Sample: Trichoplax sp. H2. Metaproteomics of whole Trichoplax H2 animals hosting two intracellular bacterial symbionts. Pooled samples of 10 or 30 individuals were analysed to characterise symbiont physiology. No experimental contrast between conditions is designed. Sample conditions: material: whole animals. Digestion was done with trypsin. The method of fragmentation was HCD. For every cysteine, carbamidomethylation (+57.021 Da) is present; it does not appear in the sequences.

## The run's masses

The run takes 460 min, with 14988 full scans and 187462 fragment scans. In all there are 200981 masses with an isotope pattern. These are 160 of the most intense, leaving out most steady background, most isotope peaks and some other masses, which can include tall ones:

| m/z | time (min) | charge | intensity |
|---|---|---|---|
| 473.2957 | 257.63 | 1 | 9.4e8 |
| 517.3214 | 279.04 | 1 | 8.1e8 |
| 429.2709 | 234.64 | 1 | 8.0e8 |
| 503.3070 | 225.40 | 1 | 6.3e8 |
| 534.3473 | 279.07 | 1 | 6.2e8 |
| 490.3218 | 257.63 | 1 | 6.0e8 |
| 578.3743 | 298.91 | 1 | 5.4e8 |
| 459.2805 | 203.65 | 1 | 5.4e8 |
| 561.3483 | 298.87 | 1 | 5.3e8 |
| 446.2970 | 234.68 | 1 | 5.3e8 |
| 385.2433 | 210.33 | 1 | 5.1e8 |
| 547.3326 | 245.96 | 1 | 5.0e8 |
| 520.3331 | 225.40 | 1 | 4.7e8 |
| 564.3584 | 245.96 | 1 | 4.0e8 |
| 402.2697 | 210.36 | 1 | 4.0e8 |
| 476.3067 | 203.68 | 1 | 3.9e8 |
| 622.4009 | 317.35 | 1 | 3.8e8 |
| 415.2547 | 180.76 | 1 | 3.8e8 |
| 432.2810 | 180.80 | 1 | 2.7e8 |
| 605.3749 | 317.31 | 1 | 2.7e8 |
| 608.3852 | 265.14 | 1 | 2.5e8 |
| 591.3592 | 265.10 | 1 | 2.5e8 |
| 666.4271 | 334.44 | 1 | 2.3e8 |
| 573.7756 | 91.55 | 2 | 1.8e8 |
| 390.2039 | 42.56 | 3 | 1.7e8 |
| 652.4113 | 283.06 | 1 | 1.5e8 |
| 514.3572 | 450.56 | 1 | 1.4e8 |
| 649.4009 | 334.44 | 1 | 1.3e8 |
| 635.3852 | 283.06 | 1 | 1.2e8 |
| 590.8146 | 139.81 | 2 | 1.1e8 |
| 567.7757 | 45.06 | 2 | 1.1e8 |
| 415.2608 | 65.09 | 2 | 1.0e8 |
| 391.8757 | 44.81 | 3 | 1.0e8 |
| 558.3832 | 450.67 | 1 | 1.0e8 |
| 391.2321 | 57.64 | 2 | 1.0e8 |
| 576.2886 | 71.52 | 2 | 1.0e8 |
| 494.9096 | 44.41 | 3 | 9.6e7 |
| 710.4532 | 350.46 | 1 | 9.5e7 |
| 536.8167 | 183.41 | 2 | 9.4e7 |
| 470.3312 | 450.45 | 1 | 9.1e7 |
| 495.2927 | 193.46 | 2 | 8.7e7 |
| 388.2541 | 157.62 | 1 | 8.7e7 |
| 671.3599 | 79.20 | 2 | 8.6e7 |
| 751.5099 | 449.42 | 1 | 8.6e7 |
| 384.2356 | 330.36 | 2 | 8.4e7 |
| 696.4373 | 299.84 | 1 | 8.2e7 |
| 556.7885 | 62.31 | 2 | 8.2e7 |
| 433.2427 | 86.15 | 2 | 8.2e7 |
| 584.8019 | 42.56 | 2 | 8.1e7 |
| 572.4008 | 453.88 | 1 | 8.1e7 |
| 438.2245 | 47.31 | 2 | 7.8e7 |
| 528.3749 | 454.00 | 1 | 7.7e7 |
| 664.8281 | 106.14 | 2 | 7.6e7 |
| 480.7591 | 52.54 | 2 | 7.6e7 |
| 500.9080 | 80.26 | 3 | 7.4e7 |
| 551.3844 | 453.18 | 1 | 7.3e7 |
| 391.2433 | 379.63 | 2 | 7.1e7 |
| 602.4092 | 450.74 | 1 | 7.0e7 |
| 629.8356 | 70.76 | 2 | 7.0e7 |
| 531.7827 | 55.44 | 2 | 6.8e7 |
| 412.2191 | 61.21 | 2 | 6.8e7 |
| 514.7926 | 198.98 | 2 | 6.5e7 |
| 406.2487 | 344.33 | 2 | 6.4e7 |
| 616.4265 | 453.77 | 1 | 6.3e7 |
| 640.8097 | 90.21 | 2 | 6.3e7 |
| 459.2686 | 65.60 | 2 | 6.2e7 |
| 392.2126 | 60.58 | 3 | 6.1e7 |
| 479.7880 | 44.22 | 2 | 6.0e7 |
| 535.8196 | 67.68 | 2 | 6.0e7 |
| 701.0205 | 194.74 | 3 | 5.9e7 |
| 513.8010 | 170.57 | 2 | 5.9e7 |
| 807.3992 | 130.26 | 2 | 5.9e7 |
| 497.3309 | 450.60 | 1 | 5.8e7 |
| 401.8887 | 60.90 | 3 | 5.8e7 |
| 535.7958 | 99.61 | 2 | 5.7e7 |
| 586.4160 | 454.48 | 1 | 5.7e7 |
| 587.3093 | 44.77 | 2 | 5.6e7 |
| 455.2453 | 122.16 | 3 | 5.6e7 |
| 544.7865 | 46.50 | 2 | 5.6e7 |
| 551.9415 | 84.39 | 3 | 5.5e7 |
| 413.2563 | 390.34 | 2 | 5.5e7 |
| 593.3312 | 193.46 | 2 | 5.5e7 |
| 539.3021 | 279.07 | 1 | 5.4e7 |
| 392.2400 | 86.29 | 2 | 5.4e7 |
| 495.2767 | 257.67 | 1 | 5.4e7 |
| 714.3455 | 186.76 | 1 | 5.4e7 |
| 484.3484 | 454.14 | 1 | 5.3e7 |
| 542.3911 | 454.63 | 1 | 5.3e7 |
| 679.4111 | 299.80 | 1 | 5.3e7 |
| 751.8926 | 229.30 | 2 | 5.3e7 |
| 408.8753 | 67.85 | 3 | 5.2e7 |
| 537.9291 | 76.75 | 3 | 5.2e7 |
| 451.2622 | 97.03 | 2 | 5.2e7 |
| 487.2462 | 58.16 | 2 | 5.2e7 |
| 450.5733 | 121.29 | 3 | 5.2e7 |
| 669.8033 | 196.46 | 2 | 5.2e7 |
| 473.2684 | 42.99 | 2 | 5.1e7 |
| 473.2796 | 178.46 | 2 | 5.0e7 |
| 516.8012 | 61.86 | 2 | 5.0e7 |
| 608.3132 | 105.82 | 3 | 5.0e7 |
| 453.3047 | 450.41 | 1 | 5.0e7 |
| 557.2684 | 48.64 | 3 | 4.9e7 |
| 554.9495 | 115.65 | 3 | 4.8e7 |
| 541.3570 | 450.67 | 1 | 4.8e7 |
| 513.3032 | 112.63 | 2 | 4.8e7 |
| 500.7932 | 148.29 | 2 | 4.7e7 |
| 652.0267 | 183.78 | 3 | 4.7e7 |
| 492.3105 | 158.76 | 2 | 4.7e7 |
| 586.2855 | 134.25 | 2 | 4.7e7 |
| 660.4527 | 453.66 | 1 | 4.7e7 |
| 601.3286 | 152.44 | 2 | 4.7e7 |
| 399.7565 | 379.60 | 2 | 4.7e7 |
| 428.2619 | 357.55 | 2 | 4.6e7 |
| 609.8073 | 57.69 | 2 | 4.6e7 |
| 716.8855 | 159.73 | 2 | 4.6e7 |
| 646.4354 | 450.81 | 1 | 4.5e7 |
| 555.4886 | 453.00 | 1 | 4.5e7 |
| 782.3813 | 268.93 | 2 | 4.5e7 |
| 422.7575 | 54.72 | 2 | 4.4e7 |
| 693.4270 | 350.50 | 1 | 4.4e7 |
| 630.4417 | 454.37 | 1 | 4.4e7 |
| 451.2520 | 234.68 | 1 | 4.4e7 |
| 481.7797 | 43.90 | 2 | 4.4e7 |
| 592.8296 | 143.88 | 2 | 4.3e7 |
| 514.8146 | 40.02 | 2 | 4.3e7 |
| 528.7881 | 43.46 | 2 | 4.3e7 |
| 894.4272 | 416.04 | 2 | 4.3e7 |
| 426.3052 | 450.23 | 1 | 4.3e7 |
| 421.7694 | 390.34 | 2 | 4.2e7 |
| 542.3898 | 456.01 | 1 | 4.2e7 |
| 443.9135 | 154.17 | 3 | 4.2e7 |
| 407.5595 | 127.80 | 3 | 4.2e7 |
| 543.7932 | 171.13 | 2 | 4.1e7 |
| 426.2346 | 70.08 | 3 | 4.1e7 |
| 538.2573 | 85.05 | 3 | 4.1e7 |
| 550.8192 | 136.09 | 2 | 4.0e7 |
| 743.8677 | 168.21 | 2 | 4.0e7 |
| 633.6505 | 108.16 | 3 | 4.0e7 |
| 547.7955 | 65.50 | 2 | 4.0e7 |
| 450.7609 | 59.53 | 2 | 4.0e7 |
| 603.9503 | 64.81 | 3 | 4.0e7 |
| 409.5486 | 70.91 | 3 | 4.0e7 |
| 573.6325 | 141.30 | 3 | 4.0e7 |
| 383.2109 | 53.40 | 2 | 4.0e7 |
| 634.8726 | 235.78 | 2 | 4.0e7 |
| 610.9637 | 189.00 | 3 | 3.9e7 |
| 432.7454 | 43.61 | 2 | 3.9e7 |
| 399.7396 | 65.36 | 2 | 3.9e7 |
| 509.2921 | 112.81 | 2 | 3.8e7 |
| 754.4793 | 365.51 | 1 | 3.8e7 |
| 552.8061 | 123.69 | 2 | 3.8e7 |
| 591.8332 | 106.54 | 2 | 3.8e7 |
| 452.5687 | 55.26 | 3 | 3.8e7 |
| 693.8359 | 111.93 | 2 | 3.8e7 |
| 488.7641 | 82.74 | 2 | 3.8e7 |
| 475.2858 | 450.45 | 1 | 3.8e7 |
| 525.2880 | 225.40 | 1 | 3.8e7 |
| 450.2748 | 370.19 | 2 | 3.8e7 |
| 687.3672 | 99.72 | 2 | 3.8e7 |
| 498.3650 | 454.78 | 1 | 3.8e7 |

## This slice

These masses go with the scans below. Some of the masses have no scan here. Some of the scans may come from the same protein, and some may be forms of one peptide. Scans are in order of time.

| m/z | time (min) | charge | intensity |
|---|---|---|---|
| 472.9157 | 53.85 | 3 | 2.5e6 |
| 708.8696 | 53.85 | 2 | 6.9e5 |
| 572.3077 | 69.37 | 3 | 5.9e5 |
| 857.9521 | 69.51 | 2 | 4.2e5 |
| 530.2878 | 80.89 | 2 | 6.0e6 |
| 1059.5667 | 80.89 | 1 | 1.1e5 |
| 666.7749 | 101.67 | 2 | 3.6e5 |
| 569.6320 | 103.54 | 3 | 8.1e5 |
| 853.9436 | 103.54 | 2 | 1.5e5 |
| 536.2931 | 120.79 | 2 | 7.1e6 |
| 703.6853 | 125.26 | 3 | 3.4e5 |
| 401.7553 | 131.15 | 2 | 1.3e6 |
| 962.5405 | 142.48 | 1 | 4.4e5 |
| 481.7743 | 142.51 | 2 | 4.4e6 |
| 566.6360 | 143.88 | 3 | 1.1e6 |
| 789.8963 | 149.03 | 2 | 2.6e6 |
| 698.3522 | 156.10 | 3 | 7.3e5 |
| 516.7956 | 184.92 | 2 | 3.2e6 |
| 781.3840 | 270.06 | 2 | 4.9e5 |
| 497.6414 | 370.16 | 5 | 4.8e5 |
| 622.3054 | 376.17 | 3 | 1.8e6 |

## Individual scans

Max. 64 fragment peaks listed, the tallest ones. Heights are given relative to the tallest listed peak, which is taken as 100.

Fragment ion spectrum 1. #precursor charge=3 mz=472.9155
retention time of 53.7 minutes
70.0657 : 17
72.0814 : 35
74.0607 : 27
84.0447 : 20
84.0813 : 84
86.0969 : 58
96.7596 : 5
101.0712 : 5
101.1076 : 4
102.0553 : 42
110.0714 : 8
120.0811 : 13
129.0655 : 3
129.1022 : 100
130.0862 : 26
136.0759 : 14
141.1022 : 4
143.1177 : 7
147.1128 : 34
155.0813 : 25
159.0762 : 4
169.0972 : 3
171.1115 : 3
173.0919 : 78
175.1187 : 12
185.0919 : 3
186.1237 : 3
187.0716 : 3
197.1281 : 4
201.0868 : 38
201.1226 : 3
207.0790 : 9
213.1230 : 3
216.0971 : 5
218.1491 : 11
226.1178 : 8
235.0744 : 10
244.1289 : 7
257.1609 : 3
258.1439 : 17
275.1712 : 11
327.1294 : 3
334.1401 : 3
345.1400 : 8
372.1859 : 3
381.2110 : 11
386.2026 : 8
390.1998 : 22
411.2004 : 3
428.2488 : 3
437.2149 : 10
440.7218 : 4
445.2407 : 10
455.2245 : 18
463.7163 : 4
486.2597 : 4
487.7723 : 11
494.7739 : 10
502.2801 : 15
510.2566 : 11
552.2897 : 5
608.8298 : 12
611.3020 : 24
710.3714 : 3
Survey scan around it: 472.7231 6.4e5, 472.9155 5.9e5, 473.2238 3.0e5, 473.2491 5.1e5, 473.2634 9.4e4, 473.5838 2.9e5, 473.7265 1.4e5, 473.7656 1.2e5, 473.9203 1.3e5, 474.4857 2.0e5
Marked peaks: 74.06 y1²⁺; 84.04 Imm-E-H2O; 84.08 Imm-K-NH3; 86.10 Imm-L/I; 101.07 Imm-Q; 101.11 Imm-K; 102.06 Imm-E; 129.10 y1-H2O; 130.09 y1-NH3; 147.11 y1; 173.09 a2; 201.09 b2; 257.16 y2-H2O; 258.14 y2-NH3; 275.17 y2; 386.20 y3-H2O; 428.25 internal LDKA; 486.26 y9-NH3²⁺; 494.77 y9²⁺; 552.29 y10²⁺; 608.83 y11²⁺; 611.30 b6-NH3
Likeliest peptide: AELDKANTGIEQK (prob. 90%)
From: Uncharacterized protein (TRIADDRAFT_60038, B3S747, Trichoplax adhaerens)
Another precursor seems to contribute: M[Oxidation]SVTEYAK, charge 2, m/z 472.72; its peaks: 218.15 y2; 235.07 b2; 334.14 b3; 381.21 y3; 510.26 y4; 710.37 y6

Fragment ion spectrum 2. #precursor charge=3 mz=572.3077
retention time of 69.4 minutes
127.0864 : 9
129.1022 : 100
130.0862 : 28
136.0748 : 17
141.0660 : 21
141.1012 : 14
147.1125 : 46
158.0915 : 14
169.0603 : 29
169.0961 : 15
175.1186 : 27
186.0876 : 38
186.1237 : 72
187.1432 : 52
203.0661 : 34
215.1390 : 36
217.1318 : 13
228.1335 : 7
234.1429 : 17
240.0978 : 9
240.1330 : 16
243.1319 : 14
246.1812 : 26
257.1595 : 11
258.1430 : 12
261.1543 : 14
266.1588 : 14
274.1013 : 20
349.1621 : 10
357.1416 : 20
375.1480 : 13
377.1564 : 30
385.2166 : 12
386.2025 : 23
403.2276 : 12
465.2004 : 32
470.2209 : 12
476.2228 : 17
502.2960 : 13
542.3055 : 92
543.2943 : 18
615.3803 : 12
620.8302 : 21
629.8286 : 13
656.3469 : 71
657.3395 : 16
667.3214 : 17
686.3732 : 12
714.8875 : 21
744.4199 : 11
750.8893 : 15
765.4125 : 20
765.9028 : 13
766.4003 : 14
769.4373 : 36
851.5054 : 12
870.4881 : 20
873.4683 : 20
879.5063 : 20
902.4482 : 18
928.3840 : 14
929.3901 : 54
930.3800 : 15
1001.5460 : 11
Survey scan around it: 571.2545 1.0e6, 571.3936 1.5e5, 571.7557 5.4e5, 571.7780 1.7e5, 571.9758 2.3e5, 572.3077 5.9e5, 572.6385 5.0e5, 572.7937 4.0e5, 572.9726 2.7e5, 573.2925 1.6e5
Marked peaks: 129.10 y1-H2O; 130.09 y1-NH3; 147.11 y1; 158.09 a2; 169.06 b2-NH3; 186.09 b2; 257.16 y2-H2O; 258.14 y2-NH3; 385.22 y3-H2O; 386.20 y3-NH3; 403.23 y3; 502.30 y4; 615.38 y5; 620.83 y10-H2O²⁺; 629.83 y10²⁺; 686.37 y11²⁺; 714.89 y12²⁺; 744.42 y6; 765.41 y13²⁺; 873.47 y7; 1001.55 y8
Likeliest peptide: ANTGIEQKEELVQQK (prob. 90%)
From: Uncharacterized protein (TRIADDRAFT_60038, B3S747, Trichoplax adhaerens)
Another precursor seems to contribute: SDATLNPNGVR, charge 2, m/z 572.29; its peaks: 175.12 y1; 203.07 b2; 274.10 b3; 375.15 b4; 542.31 y5; 656.35 y6

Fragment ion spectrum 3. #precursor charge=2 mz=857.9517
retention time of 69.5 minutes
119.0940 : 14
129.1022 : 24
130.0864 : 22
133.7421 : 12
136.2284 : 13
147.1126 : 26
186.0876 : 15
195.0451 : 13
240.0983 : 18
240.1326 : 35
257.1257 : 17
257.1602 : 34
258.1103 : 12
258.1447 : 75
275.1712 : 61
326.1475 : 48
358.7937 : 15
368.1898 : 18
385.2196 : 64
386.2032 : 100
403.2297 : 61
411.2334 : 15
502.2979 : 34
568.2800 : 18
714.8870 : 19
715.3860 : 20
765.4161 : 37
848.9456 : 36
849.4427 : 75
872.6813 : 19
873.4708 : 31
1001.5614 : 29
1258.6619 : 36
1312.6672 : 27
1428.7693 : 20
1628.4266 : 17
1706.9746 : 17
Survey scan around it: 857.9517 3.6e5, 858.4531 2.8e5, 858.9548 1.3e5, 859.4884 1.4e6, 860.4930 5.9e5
Same neutral mass as scan 2, in a different charge state and at about the same time. The peaks in common include scan 2's b2, y1, y3, y4, y7, y8, y12²⁺ and y13²⁺.
Marked peaks: 129.10 y1-H2O; 130.09 y1-NH3; 147.11 y1; 186.09 b2; 240.10 internal EQ-H2O; 257.13 internal QQ; 257.16 y2-H2O; 258.11 internal EQ; 258.14 y2-NH3; 275.17 y2; 326.15 b4-H2O; 385.22 y3-H2O; 386.20 y3-NH3; 403.23 y3; 502.30 y4; 714.89 y12²⁺; 715.39 y12²⁺ M+1; 765.42 y13²⁺; 848.95 precursor-H2O²⁺; 849.44 precursor-NH3²⁺; 873.47 y7; 1001.56 y8; 1258.66 y10; 1312.67 b12; 1428.77 y12
Likeliest peptide: ANTGIEQKEELVQQK (prob. 99%)
From: Uncharacterized protein (TRIADDRAFT_60038, B3S747, Trichoplax adhaerens)

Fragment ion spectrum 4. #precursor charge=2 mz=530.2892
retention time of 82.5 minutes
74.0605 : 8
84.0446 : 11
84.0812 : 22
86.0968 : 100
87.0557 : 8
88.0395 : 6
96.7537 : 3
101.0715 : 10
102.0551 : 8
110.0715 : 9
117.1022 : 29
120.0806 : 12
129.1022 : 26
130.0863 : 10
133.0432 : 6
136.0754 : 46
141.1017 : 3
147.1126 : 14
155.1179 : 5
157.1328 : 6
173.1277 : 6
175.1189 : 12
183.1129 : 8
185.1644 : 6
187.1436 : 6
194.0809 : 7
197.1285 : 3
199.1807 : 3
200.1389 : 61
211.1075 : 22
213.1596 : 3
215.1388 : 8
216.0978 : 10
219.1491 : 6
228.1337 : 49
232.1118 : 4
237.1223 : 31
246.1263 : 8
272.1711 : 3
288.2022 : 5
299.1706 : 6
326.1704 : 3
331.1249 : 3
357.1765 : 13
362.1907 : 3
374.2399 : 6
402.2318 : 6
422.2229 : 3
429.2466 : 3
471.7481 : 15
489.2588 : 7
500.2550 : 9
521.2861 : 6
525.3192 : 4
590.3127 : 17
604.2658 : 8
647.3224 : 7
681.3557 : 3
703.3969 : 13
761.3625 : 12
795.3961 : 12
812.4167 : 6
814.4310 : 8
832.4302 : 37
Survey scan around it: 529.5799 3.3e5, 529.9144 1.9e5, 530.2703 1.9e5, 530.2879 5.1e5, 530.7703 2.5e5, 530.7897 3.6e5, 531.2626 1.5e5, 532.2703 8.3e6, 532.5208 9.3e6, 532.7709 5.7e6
Marked peaks: 74.06 Imm-T; 84.04 Imm-E-H2O; 84.08 Imm-K-NH3; 86.10 Imm-L/I; 87.06 Imm-N; 88.04 Imm-D; 101.07 Imm-Q; 102.06 Imm-E; 129.10 y1-H2O; 130.09 y1-NH3; 147.11 y1; 187.14 internal IT-CO; 197.13 internal IT-H2O; 200.14 a2; 211.11 b2-NH3; 215.14 internal IT; 228.13 b2; 331.12 internal TDN; 357.18 b3; 374.24 y3; 471.75 y8-H2O²⁺; 521.29 precursor-H2O²⁺; 590.31 y5; 703.40 y6; 814.43 y7-H2O
Likeliest peptide: VQEITDNIK (prob. 99%)
From: Uncharacterized protein (TRIADDRAFT_60038, B3S747, Trichoplax adhaerens)

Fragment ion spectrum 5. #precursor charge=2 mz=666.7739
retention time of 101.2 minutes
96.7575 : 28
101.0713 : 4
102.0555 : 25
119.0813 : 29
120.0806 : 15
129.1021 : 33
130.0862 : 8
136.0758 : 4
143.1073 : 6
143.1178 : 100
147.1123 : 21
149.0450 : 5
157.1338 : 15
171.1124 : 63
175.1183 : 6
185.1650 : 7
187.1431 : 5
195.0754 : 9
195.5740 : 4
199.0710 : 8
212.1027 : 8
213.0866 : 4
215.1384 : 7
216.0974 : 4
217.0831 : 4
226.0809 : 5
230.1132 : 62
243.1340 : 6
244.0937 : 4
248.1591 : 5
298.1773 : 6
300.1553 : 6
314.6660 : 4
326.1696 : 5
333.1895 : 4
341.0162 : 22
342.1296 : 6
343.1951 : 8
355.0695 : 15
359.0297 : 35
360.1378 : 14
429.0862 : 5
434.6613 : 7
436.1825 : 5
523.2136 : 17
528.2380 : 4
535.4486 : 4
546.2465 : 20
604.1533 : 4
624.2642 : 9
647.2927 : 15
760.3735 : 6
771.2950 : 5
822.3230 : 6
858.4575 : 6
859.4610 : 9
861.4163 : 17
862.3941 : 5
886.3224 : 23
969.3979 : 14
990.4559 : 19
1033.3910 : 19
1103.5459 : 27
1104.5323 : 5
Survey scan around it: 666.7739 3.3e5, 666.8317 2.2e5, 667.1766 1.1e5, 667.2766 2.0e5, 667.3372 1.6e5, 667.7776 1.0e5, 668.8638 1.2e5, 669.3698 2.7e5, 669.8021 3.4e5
Marked peaks: 102.06 Imm-E; 120.08 Imm-F; 129.10 y1-H2O; 130.09 y1-NH3; 143.12 a2; 147.11 y1; 171.11 b2; 300.16 b3; 434.66 y7-H2O²⁺; 436.18 y3; 523.21 y4; 624.26 y5; 771.30 y6; 822.32 y7-CH4SO; 886.32 y7; 969.40 y8-CH4SO; 1033.39 y8
Likeliest peptide: GLEFDM[Oxidation]TSCEK (prob. 99%)
From: Uncharacterized protein (TRIADDRAFT_60038, B3S747, Trichoplax adhaerens)

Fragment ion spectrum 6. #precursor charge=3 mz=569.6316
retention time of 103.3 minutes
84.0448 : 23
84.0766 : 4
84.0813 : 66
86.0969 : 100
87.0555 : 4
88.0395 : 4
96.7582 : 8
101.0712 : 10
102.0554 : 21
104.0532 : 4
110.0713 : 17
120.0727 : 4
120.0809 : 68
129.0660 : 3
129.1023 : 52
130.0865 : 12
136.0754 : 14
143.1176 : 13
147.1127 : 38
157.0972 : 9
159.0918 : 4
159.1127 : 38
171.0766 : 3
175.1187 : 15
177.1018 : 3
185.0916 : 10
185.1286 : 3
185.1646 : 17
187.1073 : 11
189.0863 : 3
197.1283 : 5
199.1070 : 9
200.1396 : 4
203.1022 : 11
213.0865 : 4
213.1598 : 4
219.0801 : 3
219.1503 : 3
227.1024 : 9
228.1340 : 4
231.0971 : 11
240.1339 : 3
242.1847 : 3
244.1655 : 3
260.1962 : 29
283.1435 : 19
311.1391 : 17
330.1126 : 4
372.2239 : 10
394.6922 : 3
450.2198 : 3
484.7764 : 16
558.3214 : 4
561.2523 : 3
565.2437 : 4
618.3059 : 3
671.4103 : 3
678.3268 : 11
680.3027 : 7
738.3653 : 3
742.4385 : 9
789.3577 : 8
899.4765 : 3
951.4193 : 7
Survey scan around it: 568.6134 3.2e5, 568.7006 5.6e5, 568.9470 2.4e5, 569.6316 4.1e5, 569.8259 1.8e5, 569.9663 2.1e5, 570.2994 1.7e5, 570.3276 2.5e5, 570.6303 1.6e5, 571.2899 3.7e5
Marked peaks: 84.04 Imm-E-H2O; 84.08 Imm-K-NH3; 86.10 Imm-L/I; 88.04 Imm-D; 101.07 Imm-Q; 102.06 Imm-E; 120.08 b2-H2O²⁺; 129.10 y1-H2O; 130.09 y1-NH3; 147.11 y1; 240.13 b2-NH3; 394.69 y7-H2O²⁺; 450.22 y4; 558.32 b5; 565.24 y5; 671.41 b6; 678.33 y6; 789.36 y7-NH3
Likeliest peptide: KQLSTLTEQLDSSEK (prob. 90%)
From: Uncharacterized protein (TRIADDRAFT_60038, B3S747, Trichoplax adhaerens)

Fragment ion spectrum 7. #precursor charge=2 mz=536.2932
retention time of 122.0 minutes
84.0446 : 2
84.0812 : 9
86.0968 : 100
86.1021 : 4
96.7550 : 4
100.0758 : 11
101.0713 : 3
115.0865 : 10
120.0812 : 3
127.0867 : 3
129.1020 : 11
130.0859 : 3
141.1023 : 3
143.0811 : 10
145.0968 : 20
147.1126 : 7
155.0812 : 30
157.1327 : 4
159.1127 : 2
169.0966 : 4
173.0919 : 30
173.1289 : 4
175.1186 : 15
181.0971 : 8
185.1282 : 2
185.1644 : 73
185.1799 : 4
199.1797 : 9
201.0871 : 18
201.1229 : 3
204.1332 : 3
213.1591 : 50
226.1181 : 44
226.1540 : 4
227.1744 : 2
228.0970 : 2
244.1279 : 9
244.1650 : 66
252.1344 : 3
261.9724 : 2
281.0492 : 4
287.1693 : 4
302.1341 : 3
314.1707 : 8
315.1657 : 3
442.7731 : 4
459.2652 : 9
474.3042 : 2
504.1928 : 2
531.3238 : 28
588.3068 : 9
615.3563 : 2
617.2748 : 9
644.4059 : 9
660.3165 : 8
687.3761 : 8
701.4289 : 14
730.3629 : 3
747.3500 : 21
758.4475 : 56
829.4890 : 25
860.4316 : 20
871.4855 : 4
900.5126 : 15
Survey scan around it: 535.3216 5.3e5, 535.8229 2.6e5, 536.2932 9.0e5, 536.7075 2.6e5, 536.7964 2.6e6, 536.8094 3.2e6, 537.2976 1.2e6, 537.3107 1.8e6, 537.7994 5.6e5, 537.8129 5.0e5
Marked peaks: 84.04 Imm-E-H2O; 86.10 Imm-L/I; 173.09 a2; 175.12 y1; 201.09 b2; 314.17 b3; 459.27 y4; 588.31 y5; 687.38 y6; 871.49 y8
Likeliest peptide: AEIAVEGLNR (prob. 99%)
From: Uncharacterized protein (TRIADDRAFT_60038, B3S747, Trichoplax adhaerens)
Another precursor seems to contribute: ATAAGGLGSIVR, charge 2, m/z 536.81; its peaks: 244.13 b3; 315.17 b4; 474.30 y4; 531.32 y5; 644.41 y6; 701.43 y7; 758.45 y8; 829.49 y9

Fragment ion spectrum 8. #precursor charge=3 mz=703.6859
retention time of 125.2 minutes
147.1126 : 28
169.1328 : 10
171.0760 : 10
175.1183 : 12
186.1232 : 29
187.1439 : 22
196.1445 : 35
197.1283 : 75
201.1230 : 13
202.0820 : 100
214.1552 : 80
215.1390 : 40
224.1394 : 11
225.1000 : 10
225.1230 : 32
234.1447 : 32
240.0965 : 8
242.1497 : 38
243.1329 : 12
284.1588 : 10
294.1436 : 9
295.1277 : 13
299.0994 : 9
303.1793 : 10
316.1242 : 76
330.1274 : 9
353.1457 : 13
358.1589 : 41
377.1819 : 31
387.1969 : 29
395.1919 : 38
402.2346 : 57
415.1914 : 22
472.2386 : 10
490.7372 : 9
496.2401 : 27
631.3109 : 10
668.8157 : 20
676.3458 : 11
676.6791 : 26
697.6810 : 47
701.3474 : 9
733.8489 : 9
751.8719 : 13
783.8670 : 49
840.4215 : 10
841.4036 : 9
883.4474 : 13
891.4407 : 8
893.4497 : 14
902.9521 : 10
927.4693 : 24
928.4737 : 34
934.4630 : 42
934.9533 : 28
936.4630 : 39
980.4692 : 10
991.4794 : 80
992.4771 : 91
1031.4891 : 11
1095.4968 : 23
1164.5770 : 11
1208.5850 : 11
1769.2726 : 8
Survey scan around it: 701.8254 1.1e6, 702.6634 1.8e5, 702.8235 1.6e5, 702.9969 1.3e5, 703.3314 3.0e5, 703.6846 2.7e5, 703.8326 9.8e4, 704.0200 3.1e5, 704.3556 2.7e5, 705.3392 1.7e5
Marked peaks: 147.11 y1; 214.16 a2; 224.14 b2-H2O; 225.12 b2-NH3; 234.14 y2; 242.15 b2; 395.19 y7-NH3²⁺; 402.23 y4; 472.24 internal LTEQ; 490.74 y9²⁺; 668.82 y12²⁺; 697.68 precursor-H2O³⁺; 751.87 y14-CH4SO²⁺; 783.87 y14²⁺; 840.42 y15²⁺; 883.45 b8-H2O; 893.45 y8; 934.46 y17²⁺; 980.47 y9; 1095.50 y10; 1208.59 y11
Likeliest peptide: QLSTLTEQLDSSEKM[Oxidation]PASK (prob. 99%)
From: Uncharacterized protein (TRIADDRAFT_60038, B3S747, Trichoplax adhaerens)

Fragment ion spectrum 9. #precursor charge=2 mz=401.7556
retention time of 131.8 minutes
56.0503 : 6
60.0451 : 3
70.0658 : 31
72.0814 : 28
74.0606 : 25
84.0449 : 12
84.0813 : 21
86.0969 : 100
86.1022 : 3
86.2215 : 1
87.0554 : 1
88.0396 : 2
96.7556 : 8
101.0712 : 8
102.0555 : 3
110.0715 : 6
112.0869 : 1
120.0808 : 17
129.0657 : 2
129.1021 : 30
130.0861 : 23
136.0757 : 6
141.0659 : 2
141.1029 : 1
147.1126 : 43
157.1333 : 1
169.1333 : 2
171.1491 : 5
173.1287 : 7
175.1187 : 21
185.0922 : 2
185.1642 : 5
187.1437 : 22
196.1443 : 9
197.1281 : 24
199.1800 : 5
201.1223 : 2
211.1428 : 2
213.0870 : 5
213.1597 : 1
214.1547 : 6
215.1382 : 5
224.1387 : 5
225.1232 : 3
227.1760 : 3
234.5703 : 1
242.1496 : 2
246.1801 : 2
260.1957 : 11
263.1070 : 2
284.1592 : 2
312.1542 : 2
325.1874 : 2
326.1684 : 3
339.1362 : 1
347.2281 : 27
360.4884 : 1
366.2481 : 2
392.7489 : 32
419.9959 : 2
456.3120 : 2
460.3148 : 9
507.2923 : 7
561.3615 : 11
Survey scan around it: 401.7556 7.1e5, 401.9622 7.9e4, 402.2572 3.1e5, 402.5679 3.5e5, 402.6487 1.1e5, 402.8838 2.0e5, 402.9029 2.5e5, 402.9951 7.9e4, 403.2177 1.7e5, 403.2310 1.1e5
Marked peaks: 60.05 Imm-S; 74.06 Imm-T; 84.04 Imm-Q-NH3; 84.08 Imm-K-NH3; 86.10 Imm-L/I; 101.07 a1; 129.10 y1-H2O; 130.09 y1-NH3; 147.11 y1; 173.13 internal LS-CO; 187.14 internal LT-CO; 197.13 internal LT-H2O; 201.12 internal LS; 214.15 a2; 215.14 internal LT; 224.14 b2-H2O; 225.12 b2-NH3; 242.15 b2; 260.20 y2; 325.19 b3-H2O; 326.17 b3-NH3; 347.23 y3; 392.75 precursor-H2O²⁺; 460.31 y4; 561.36 y5
Likeliest peptide: QLTLSLK (prob. 85%); or another sequence or form (prob. 15%)
From: Uncharacterized protein (TRIADDRAFT_60038, B3S747, Trichoplax adhaerens)

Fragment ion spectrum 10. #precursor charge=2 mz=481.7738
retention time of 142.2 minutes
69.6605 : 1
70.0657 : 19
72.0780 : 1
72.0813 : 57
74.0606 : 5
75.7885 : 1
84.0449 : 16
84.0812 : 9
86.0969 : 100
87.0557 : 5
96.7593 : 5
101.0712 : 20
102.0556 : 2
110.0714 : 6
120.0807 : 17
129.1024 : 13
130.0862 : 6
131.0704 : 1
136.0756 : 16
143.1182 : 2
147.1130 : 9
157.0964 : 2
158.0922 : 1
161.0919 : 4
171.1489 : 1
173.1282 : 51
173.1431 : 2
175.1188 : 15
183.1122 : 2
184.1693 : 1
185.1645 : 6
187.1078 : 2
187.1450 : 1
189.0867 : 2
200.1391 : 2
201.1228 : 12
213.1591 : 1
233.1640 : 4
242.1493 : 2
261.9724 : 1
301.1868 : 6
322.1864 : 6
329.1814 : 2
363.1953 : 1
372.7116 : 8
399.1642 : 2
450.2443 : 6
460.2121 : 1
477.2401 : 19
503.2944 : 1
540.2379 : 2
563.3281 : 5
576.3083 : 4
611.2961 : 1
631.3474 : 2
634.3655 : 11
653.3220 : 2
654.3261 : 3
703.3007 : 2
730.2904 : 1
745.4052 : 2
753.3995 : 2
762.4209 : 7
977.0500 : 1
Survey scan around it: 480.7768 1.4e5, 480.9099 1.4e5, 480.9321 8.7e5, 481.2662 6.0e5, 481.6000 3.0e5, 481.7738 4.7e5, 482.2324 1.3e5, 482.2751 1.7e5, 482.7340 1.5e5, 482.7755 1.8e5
Marked peaks: 84.04 Imm-Q-NH3; 86.10 Imm-L/I; 101.07 Imm-Q; 120.08 Imm-F; 158.09 y1-NH3; 173.13 a2; 175.12 y1; 183.11 b2-H2O; 201.12 b2; 242.15 internal LQ; 301.19 a3; 322.19 y2; 329.18 b3; 450.24 y3; 563.33 y4; 634.37 y5; 762.42 y6
Likeliest peptide: SLQALQFR (prob. 99%)
From: Uncharacterized protein (TRIADDRAFT_60038, B3S747, Trichoplax adhaerens)
Another precursor seems to contribute: SSIHDIVLVGGSTR, charge 3, m/z 480.93; its peaks: 363.20 y3; 477.24 y5; 540.24 b5; 576.31 y6; 653.32 b6

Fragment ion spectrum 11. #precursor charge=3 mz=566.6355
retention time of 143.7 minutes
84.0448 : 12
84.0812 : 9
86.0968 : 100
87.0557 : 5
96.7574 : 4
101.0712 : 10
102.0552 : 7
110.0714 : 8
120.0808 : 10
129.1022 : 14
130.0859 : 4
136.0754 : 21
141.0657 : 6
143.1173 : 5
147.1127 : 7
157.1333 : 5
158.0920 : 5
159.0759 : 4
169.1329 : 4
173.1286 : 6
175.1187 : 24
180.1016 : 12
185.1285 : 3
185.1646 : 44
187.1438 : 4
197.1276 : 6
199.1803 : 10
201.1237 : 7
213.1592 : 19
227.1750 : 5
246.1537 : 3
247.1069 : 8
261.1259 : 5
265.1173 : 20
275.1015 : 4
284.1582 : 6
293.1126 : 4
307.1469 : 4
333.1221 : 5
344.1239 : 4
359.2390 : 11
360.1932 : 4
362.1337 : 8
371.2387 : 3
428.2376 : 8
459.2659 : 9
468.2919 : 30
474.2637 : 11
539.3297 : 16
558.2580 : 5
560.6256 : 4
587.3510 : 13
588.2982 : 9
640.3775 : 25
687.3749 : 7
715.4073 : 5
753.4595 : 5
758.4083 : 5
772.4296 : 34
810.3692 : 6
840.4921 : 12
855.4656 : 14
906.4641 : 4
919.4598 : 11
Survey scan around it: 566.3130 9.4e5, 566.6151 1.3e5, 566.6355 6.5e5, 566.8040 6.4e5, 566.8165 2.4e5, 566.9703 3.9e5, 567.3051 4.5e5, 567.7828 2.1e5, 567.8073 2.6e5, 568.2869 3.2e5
Relative to scan 7, the neutral mass is about 626.31 Da heavier. Recurring here: that scan's y1, y4 and y6.
Marked peaks: 84.04 Imm-E-H2O; 86.10 Imm-L/I; 87.06 Imm-N; 101.07 a1; 102.06 Imm-E; 158.09 y1-NH3; 175.12 y1; 459.27 y4; 560.63 precursor-H2O³⁺; 687.37 y6; 758.41 y7; 810.37 b7-NH3
Likeliest peptide: QNLDRAEIAVEGLNR (prob. 90%)
From: Uncharacterized protein (TRIADDRAFT_60038, B3S747, Trichoplax adhaerens)
Another precursor seems to contribute: VLM[Oxidation]GQIDLAR, charge 2, m/z 566.31; its peaks: 213.16 b2; 246.15 y2; 359.24 y3; 360.19 b3; 474.26 y4; 587.35 y5; 715.41 y6; 772.43 y7

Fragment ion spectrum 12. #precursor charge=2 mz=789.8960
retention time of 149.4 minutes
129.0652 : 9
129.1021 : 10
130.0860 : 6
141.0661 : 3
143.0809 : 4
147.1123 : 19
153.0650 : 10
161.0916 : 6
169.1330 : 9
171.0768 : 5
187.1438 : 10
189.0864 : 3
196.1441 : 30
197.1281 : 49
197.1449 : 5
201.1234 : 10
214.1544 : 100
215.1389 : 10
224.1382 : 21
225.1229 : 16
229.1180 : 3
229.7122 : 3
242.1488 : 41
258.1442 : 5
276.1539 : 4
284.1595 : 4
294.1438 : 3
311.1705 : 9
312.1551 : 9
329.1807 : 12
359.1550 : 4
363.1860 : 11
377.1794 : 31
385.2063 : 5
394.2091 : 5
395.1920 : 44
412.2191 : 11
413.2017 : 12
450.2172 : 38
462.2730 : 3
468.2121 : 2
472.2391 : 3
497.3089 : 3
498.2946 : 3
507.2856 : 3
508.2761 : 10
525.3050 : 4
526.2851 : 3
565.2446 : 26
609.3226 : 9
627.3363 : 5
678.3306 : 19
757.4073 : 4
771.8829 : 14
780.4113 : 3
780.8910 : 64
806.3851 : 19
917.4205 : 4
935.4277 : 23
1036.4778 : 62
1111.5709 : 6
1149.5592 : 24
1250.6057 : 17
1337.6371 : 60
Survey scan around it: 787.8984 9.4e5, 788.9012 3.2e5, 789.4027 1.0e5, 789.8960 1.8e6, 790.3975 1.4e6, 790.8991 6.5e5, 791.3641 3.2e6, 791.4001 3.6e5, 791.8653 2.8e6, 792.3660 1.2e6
Against scan 6, this peptide measures about 128.10 Da lighter. The peaks in common include scan 6's y1, y4, y5 and y6.
Marked peaks: 129.10 y1-H2O; 130.09 y1-NH3; 147.11 y1; 161.09 internal ST-CO; 171.08 internal ST-H2O; 187.14 internal TL-CO; 189.09 internal ST; 197.13 internal TL-H2O; 201.12 internal LS; 214.15 a2; 215.14 internal TL; 224.14 b2-H2O; 225.12 b2-NH3; 229.12 internal LD; 242.15 b2; 258.14 y2-H2O; 276.15 y2; 311.17 b3-H2O; 312.16 b3-NH3; 329.18 b3; 359.16 internal TEQ; 363.19 y3; 412.22 b4-H2O; 413.20 b4-NH3; 450.22 y4; 472.24 internal LTEQ; 525.31 b5-H2O; 526.29 b5-NH3; 565.24 y5; 627.34 b6-NH3; 678.33 y6; 780.89 precursor-H2O²⁺; 806.39 y7; 917.42 y8-H2O; 935.43 y8; 1036.48 y9; 1149.56 y10; 1250.61 y11; 1337.64 y12
Likeliest peptide: QLSTLTEQLDSSEK (prob. 99%)
From: Uncharacterized protein (TRIADDRAFT_60038, B3S747, Trichoplax adhaerens)

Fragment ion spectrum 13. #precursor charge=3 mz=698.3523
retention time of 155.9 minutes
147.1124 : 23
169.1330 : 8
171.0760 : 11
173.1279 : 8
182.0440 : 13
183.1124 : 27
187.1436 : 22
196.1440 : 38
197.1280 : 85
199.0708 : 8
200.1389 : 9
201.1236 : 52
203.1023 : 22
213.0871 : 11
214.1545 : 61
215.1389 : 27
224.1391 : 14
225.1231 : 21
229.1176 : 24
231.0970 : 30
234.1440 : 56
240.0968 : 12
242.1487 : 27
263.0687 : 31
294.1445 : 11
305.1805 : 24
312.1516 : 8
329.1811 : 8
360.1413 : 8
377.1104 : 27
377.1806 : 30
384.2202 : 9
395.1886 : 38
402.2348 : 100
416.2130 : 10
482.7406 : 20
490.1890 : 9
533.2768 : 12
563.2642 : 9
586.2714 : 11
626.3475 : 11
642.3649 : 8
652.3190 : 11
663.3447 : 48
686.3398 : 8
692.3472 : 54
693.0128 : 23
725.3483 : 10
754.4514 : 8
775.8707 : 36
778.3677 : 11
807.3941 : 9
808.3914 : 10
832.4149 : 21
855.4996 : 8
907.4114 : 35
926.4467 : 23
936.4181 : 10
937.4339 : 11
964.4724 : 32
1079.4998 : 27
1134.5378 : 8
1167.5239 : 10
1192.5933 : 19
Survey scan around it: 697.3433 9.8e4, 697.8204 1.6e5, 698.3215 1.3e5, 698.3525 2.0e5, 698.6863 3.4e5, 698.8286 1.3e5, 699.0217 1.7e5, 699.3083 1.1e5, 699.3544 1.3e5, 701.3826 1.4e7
Against scan 8, the neutral mass is about 16.00 Da lighter. Shared peaks include scan 8's b2, y1, y2 and y4. Moved by the same mass, divided by the ion's charge: scan 8's y9 to 964.47, y9²⁺ to 482.74, y10 to 1079.50, y11 to 1192.59, y14²⁺ to 775.87.
Marked peaks: 147.11 y1; 173.13 internal LS-CO; 183.11 internal LS-H2O; 187.14 internal TL-CO; 197.13 internal TL-H2O; 201.12 internal LS; 203.10 internal TE-CO; 213.09 internal TE-H2O; 214.15 a2; 215.14 internal TL; 224.14 b2-H2O; 225.12 b2-NH3; 229.12 internal LD; 231.10 internal TE; 234.14 y2; 242.15 b2; 305.18 y3; 312.15 b3-NH3; 329.18 b3; 384.22 y4-H2O; 402.23 y4; 482.74 y9²⁺; 533.28 y5; 626.35 b6-H2O; 652.32 y12-NH3²⁺; 692.35 precursor-H2O³⁺; 725.35 y13²⁺; 775.87 y14²⁺; 832.41 y15²⁺; 926.45 y17²⁺; 964.47 y9; 1079.50 y10; 1192.59 y11
Likeliest peptide: QLSTLTEQLDSSEKMPASK (prob. 99%)
From: Uncharacterized protein (TRIADDRAFT_60038, B3S747, Trichoplax adhaerens)

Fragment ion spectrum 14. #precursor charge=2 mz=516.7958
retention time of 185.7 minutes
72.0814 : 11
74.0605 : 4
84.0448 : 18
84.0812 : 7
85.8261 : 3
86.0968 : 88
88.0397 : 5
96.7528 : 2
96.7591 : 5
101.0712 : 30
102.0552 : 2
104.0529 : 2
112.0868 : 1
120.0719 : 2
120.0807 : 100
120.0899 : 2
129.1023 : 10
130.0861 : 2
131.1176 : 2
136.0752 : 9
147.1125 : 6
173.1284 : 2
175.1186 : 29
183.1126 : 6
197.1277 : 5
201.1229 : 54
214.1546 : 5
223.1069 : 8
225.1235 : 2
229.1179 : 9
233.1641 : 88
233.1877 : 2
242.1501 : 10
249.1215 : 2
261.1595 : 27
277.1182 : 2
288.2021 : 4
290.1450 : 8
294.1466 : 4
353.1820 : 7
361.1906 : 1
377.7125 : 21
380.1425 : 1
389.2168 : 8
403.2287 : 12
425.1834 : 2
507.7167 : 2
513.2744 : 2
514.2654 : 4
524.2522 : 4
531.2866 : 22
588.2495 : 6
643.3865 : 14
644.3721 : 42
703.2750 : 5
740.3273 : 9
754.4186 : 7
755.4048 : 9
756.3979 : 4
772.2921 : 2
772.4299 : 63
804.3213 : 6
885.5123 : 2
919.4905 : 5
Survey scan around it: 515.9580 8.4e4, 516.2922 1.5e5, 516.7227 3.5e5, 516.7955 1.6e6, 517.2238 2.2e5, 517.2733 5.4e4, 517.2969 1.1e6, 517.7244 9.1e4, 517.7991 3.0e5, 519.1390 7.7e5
Marked peaks: 84.04 Imm-Q-NH3; 86.10 Imm-L/I; 88.04 Imm-D; 101.07 Imm-Q; 112.09 Imm-R-NH3; 120.08 Imm-F; 175.12 y1; 201.12 internal ID-CO; 214.15 internal LQ-CO; 229.12 internal ID; 233.16 a2; 242.15 internal LQ; 261.16 b2; 290.15 y2; 377.71 y6-H2O²⁺; 389.22 b3; 403.23 y3; 513.27 y4-H2O; 514.27 y4-NH3; 531.29 y4; 644.37 y5; 754.42 y6-H2O; 755.40 y6-NH3; 772.43 y6; 885.51 y7
Likeliest peptide: FLQLQIDR (prob. 99%)
From: Uncharacterized protein (TRIADDRAFT_60038, B3S747, Trichoplax adhaerens)

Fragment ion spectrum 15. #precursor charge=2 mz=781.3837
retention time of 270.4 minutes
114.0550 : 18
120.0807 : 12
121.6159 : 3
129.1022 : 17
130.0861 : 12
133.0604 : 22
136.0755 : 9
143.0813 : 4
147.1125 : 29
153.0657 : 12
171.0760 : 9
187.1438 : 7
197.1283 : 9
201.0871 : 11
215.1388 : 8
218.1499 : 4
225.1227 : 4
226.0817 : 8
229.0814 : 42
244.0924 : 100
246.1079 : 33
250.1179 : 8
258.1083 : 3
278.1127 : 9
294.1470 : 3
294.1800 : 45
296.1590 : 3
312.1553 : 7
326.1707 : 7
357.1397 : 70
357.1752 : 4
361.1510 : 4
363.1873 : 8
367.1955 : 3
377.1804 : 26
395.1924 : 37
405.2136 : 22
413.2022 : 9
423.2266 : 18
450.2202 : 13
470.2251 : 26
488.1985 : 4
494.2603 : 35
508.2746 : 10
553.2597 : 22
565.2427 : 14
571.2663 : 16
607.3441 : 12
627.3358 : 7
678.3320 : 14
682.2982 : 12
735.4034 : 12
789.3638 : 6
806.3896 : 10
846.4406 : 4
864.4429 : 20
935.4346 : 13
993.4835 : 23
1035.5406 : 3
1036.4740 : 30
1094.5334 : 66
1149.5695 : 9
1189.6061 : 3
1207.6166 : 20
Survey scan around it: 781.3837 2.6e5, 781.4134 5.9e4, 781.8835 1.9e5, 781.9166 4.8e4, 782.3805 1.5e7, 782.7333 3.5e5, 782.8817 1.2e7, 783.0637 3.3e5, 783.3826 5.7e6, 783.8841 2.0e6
Relative to scan 12, the neutral mass is about 17.02 Da lighter. Shared peaks include scan 12's y3, y4, y5, y6, y7, y8, y9 and y10. Shifted by that mass: scan 12's b2 to 225.12, b3 to 312.16.
Marked peaks: 129.10 y1-H2O; 130.09 y1-NH3; 147.11 y1; 197.13 a2; 225.12 b2; 294.15 b3-H2O; 312.16 b3; 357.18 internal QLD; 363.19 y3; 395.19 b4-H2O; 413.20 b4; 450.22 y4; 508.27 b5-H2O; 565.24 y5; 627.34 b6; 678.33 y6; 789.36 y7-NH3; 806.39 y7; 935.43 y8; 1036.47 y9; 1094.53 b10-H2O; 1149.57 y10
Likeliest peptide: [Gln->pyro-Glu]-QLSTLTEQLDSSEK (prob. 99%)
From: Uncharacterized protein (TRIADDRAFT_60038, B3S747, Trichoplax adhaerens)

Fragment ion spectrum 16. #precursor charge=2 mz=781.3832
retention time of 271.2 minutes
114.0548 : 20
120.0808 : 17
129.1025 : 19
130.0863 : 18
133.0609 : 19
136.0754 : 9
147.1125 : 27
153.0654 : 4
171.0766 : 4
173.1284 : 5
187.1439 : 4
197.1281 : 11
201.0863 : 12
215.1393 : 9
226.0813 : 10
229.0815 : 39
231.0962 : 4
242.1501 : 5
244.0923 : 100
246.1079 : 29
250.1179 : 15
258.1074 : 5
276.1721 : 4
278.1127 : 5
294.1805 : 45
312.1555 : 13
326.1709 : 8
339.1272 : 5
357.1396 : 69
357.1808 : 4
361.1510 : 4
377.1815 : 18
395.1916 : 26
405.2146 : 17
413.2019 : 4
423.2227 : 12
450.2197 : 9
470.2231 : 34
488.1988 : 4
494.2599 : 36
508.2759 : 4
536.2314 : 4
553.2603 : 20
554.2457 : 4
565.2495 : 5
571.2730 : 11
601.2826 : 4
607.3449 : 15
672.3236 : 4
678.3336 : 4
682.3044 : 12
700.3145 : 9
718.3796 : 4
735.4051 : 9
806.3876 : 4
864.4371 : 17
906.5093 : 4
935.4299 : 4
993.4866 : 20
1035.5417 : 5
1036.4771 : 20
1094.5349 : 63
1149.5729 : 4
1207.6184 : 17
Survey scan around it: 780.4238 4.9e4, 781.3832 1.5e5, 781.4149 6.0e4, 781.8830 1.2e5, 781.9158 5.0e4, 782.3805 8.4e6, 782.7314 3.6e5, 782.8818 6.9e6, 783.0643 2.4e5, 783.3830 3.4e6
Same precursor as scan 15. The peaks in common include that scan's y1, y4, y5, y6, y7, y8, y9 and y10.
Marked peaks: 129.10 y1-H2O; 130.09 y1-NH3; 147.11 y1; 197.13 a2; 312.16 b3; 395.19 b4-H2O; 413.20 b4; 450.22 y4; 508.28 b5-H2O; 565.25 y5; 678.33 y6; 806.39 y7; 935.43 y8; 1036.48 y9; 1094.53 b10-H2O; 1149.57 y10
Likeliest peptide: [Gln->pyro-Glu]-QLSTLTEQLDSSEK (prob. 99%)
From: Uncharacterized protein (TRIADDRAFT_60038, B3S747, Trichoplax adhaerens)

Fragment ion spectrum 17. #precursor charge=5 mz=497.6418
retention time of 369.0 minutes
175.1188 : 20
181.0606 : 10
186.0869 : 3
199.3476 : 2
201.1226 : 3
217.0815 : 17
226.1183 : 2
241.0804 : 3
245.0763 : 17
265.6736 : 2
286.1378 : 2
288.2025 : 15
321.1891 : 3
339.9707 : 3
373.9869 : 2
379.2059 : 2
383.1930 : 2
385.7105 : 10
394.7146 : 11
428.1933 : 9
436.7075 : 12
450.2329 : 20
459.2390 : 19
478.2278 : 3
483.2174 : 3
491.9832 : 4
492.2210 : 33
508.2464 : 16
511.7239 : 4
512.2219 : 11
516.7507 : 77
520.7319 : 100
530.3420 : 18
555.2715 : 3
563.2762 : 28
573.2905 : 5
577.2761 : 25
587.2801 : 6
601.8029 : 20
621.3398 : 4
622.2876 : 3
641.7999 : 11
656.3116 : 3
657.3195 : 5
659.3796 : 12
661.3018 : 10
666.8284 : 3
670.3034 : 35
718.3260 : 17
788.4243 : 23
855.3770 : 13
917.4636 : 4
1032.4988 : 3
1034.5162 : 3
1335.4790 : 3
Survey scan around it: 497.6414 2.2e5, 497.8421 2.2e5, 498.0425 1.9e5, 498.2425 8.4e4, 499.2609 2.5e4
Marked peaks: 175.12 y1; 186.09 internal QG; 217.08 internal DE-CO; 245.08 internal DE; 265.67 y4²⁺; 286.14 internal GID; 288.20 y2; 321.19 y5-H2O²⁺; 385.71 y6-H2O²⁺; 394.71 y6²⁺; 428.19 b7²⁺; 450.23 y7-H2O²⁺; 459.24 y7²⁺; 483.22 b8-H2O²⁺; 492.22 b8²⁺; 508.25 y8-NH3²⁺; 511.72 b9-H2O²⁺; 512.22 b9-NH3²⁺; 516.75 y8²⁺; 520.73 b9²⁺; 530.34 y4; 573.29 y9²⁺; 577.28 b10²⁺; 587.28 b5; 601.80 y10²⁺; 641.80 b11²⁺; 657.32 y11-H2O²⁺; 659.38 y5; 661.30 b12-H2O²⁺; 670.30 b12²⁺; 718.33 b6; 788.42 y6; 855.38 b7; 917.46 y7; 1032.50 y8
Likeliest peptide: TRAEEMHQGLEGIDEEENKLR (prob. 99%)
From: Uncharacterized protein (TRIADDRAFT_60038, B3S747, Trichoplax adhaerens)

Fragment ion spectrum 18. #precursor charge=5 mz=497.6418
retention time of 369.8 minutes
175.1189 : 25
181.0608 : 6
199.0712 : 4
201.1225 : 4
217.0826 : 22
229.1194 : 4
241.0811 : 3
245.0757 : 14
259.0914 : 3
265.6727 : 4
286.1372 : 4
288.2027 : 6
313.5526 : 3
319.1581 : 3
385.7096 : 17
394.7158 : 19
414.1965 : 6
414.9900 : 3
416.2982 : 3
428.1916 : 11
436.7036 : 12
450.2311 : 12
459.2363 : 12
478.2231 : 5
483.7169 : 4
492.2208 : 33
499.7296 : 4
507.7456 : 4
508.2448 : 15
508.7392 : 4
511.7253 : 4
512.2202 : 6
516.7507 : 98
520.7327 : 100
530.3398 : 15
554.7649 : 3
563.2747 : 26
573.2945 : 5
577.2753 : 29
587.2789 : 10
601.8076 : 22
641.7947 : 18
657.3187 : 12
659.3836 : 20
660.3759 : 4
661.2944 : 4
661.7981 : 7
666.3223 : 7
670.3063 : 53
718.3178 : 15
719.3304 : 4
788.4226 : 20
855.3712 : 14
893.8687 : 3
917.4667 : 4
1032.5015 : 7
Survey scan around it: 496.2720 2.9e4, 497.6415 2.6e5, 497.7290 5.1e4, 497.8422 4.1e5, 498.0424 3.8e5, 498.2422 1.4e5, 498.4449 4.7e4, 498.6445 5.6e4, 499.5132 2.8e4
Same precursor as scan 17. Shared peaks include that scan's y6, y6²⁺, y7, y7²⁺, y8, y8²⁺, y9²⁺ and y10²⁺.
Marked peaks: 175.12 y1; 201.12 internal ID-CO; 217.08 internal DE-CO; 229.12 internal ID; 241.08 internal EE-H2O; 245.08 internal DE; 259.09 internal EE; 265.67 y4²⁺; 286.14 internal GID; 288.20 y2; 385.71 y6-H2O²⁺; 394.72 y6²⁺; 416.30 y3; 428.19 b7²⁺; 450.23 y7-H2O²⁺; 459.24 y7²⁺; 492.22 b8²⁺; 507.75 y8-H2O²⁺; 511.73 b9-H2O²⁺; 512.22 b9-NH3²⁺; 516.75 y8²⁺; 520.73 b9²⁺; 530.34 y4; 573.29 y9²⁺; 577.28 b10²⁺; 587.28 b5; 601.81 y10²⁺; 641.79 b11²⁺; 657.32 y11-H2O²⁺; 659.38 y5; 661.29 b12-H2O²⁺; 661.80 b12-NH3²⁺; 666.32 y11²⁺; 670.31 b12²⁺; 718.32 b6; 719.33 y18³⁺; 788.42 y6; 855.37 b7; 917.47 y7; 1032.50 y8
Likeliest peptide: TRAEEMHQGLEGIDEEENKLR (prob. 99%)
From: Uncharacterized protein (TRIADDRAFT_60038, B3S747, Trichoplax adhaerens)

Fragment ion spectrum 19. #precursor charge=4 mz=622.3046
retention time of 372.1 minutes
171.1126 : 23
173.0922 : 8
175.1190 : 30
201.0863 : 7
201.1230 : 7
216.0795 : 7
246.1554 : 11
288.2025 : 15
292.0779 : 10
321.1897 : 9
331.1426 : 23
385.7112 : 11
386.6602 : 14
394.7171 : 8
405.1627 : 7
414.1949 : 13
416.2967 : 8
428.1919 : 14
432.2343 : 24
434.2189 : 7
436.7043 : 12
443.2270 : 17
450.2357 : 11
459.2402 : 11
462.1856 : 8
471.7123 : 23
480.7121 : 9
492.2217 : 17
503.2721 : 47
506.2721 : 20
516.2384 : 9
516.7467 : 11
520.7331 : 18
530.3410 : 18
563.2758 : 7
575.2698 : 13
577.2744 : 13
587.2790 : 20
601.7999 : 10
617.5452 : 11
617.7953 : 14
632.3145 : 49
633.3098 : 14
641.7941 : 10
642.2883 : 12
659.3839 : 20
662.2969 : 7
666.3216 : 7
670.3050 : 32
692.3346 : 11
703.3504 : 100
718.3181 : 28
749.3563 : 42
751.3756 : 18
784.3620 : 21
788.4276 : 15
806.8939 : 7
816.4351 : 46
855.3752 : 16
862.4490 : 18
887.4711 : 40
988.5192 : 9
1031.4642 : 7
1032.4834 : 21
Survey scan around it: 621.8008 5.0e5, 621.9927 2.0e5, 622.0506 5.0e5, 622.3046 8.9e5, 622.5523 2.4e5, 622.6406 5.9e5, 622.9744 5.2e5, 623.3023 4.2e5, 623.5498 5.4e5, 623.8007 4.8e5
Marked peaks: 175.12 y1; 288.20 y2; 321.19 y5-H2O²⁺; 385.71 y6-H2O²⁺; 394.72 y6²⁺; 416.30 y3; 428.19 b7²⁺; 450.24 y7-H2O²⁺; 459.24 y7²⁺; 492.22 b8²⁺; 516.75 y8²⁺; 520.73 b9²⁺; 530.34 y4; 577.27 b10²⁺; 587.28 b5; 601.80 y10²⁺; 617.55 precursor-NH3⁴⁺; 617.80 precursor-NH3⁴⁺ M+1; 633.31 y16³⁺; 641.79 b11²⁺; 659.38 y5; 666.32 y11²⁺; 670.31 b12²⁺; 718.32 b6; 751.38 y13²⁺; 784.36 b14²⁺; 788.43 y6; 806.89 y14-NH3²⁺; 855.38 b7; 1032.48 y8
Likeliest peptide: TRAEEMHQGLEGIDEEENKLR as its M+2 isotope (prob. 99%)
From: Uncharacterized protein (TRIADDRAFT_60038, B3S747, Trichoplax adhaerens)

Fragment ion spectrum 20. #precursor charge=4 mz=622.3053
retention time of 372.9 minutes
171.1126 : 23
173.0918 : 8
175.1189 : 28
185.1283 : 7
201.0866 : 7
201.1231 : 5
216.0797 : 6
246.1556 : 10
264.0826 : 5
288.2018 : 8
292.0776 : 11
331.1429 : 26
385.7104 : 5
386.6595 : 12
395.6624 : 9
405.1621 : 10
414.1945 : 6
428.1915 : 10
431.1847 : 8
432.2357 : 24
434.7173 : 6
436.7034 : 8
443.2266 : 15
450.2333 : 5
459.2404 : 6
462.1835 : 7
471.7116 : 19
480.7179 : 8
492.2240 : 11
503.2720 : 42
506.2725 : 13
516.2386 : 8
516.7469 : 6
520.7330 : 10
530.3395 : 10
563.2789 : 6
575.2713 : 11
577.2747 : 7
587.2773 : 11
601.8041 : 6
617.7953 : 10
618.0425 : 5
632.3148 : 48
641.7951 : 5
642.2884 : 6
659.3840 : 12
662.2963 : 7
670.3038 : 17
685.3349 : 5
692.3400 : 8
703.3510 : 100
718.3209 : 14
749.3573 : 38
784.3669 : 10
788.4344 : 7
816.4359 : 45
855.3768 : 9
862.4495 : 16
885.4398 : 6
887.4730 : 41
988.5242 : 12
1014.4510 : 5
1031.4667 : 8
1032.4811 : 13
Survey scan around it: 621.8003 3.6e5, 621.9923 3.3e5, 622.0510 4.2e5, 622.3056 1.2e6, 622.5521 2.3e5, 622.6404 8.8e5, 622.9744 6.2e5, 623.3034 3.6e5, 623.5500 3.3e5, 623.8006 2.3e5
Marked peaks: 175.12 y1; 288.20 y2; 385.71 y6-H2O²⁺; 428.19 b7²⁺; 450.23 y7-H2O²⁺; 459.24 y7²⁺; 492.22 b8²⁺; 516.75 y8²⁺; 520.73 b9²⁺; 530.34 y4; 577.27 b10²⁺; 587.28 b5; 601.80 y10²⁺; 641.80 b11²⁺; 659.38 y5; 670.30 b12²⁺; 718.32 b6; 784.37 b14²⁺; 788.43 y6; 855.38 b7; 1032.48 y8
Likeliest peptide: TRAEEMHQGLEGIDEEENKLR as its M+2 isotope (prob. 90%)
From: Uncharacterized protein (TRIADDRAFT_60038, B3S747, Trichoplax adhaerens)

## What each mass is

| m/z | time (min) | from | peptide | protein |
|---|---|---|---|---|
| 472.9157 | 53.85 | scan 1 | AELDKANTGIEQK | Uncharacterized protein (B3S747) |
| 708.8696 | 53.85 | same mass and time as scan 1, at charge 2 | AELDKANTGIEQK | Uncharacterized protein (B3S747) |
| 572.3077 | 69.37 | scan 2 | ANTGIEQKEELVQQK | Uncharacterized protein (B3S747) |
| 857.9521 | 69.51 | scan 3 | ANTGIEQKEELVQQK | Uncharacterized protein (B3S747) |
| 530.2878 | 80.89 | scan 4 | VQEITDNIK | Uncharacterized protein (B3S747) |
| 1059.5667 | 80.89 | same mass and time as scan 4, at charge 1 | VQEITDNIK | Uncharacterized protein (B3S747) |
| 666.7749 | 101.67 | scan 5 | GLEFDM[Oxidation]TSCEK | Uncharacterized protein (B3S747) |
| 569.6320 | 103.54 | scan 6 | KQLSTLTEQLDSSEK | Uncharacterized protein (B3S747) |
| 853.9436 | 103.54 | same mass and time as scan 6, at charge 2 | KQLSTLTEQLDSSEK | Uncharacterized protein (B3S747) |
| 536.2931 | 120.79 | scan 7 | AEIAVEGLNR | Uncharacterized protein (B3S747) |
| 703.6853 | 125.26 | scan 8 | QLSTLTEQLDSSEKM[Oxidation]PASK | Uncharacterized protein (B3S747) |
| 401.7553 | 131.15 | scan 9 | QLTLSLK | Uncharacterized protein (B3S747) |
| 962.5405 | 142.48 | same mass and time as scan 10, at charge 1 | SLQALQFR | Uncharacterized protein (B3S747) |
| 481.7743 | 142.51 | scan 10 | SLQALQFR | Uncharacterized protein (B3S747) |
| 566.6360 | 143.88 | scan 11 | QNLDRAEIAVEGLNR | Uncharacterized protein (B3S747) |
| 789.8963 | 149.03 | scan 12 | QLSTLTEQLDSSEK | Uncharacterized protein (B3S747) |
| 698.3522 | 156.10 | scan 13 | QLSTLTEQLDSSEKMPASK | Uncharacterized protein (B3S747) |
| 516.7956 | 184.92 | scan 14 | FLQLQIDR | Uncharacterized protein (B3S747) |
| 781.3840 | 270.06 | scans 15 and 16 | [Gln->pyro-Glu]-QLSTLTEQLDSSEK | Uncharacterized protein (B3S747) |
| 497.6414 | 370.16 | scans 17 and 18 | TRAEEMHQGLEGIDEEENKLR | Uncharacterized protein (B3S747) |
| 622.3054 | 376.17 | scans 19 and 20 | TRAEEMHQGLEGIDEEENKLR as its M+2 isotope | Uncharacterized protein (B3S747) |

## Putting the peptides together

- Scans 1, 2, 3, 4, 5, 6, 7, 8, 9, 10, 11, 12, 13, 14, 15, 16, 17, 18, 19 and 20: 13 peptides of Uncharacterized protein (TRIADDRAFT_60038, B3S747, Trichoplax adhaerens). These scans cover residues 14-33, 36-42, 68-78, 85-104, 113-133, 141-163 and 237-253 of its 263 residues.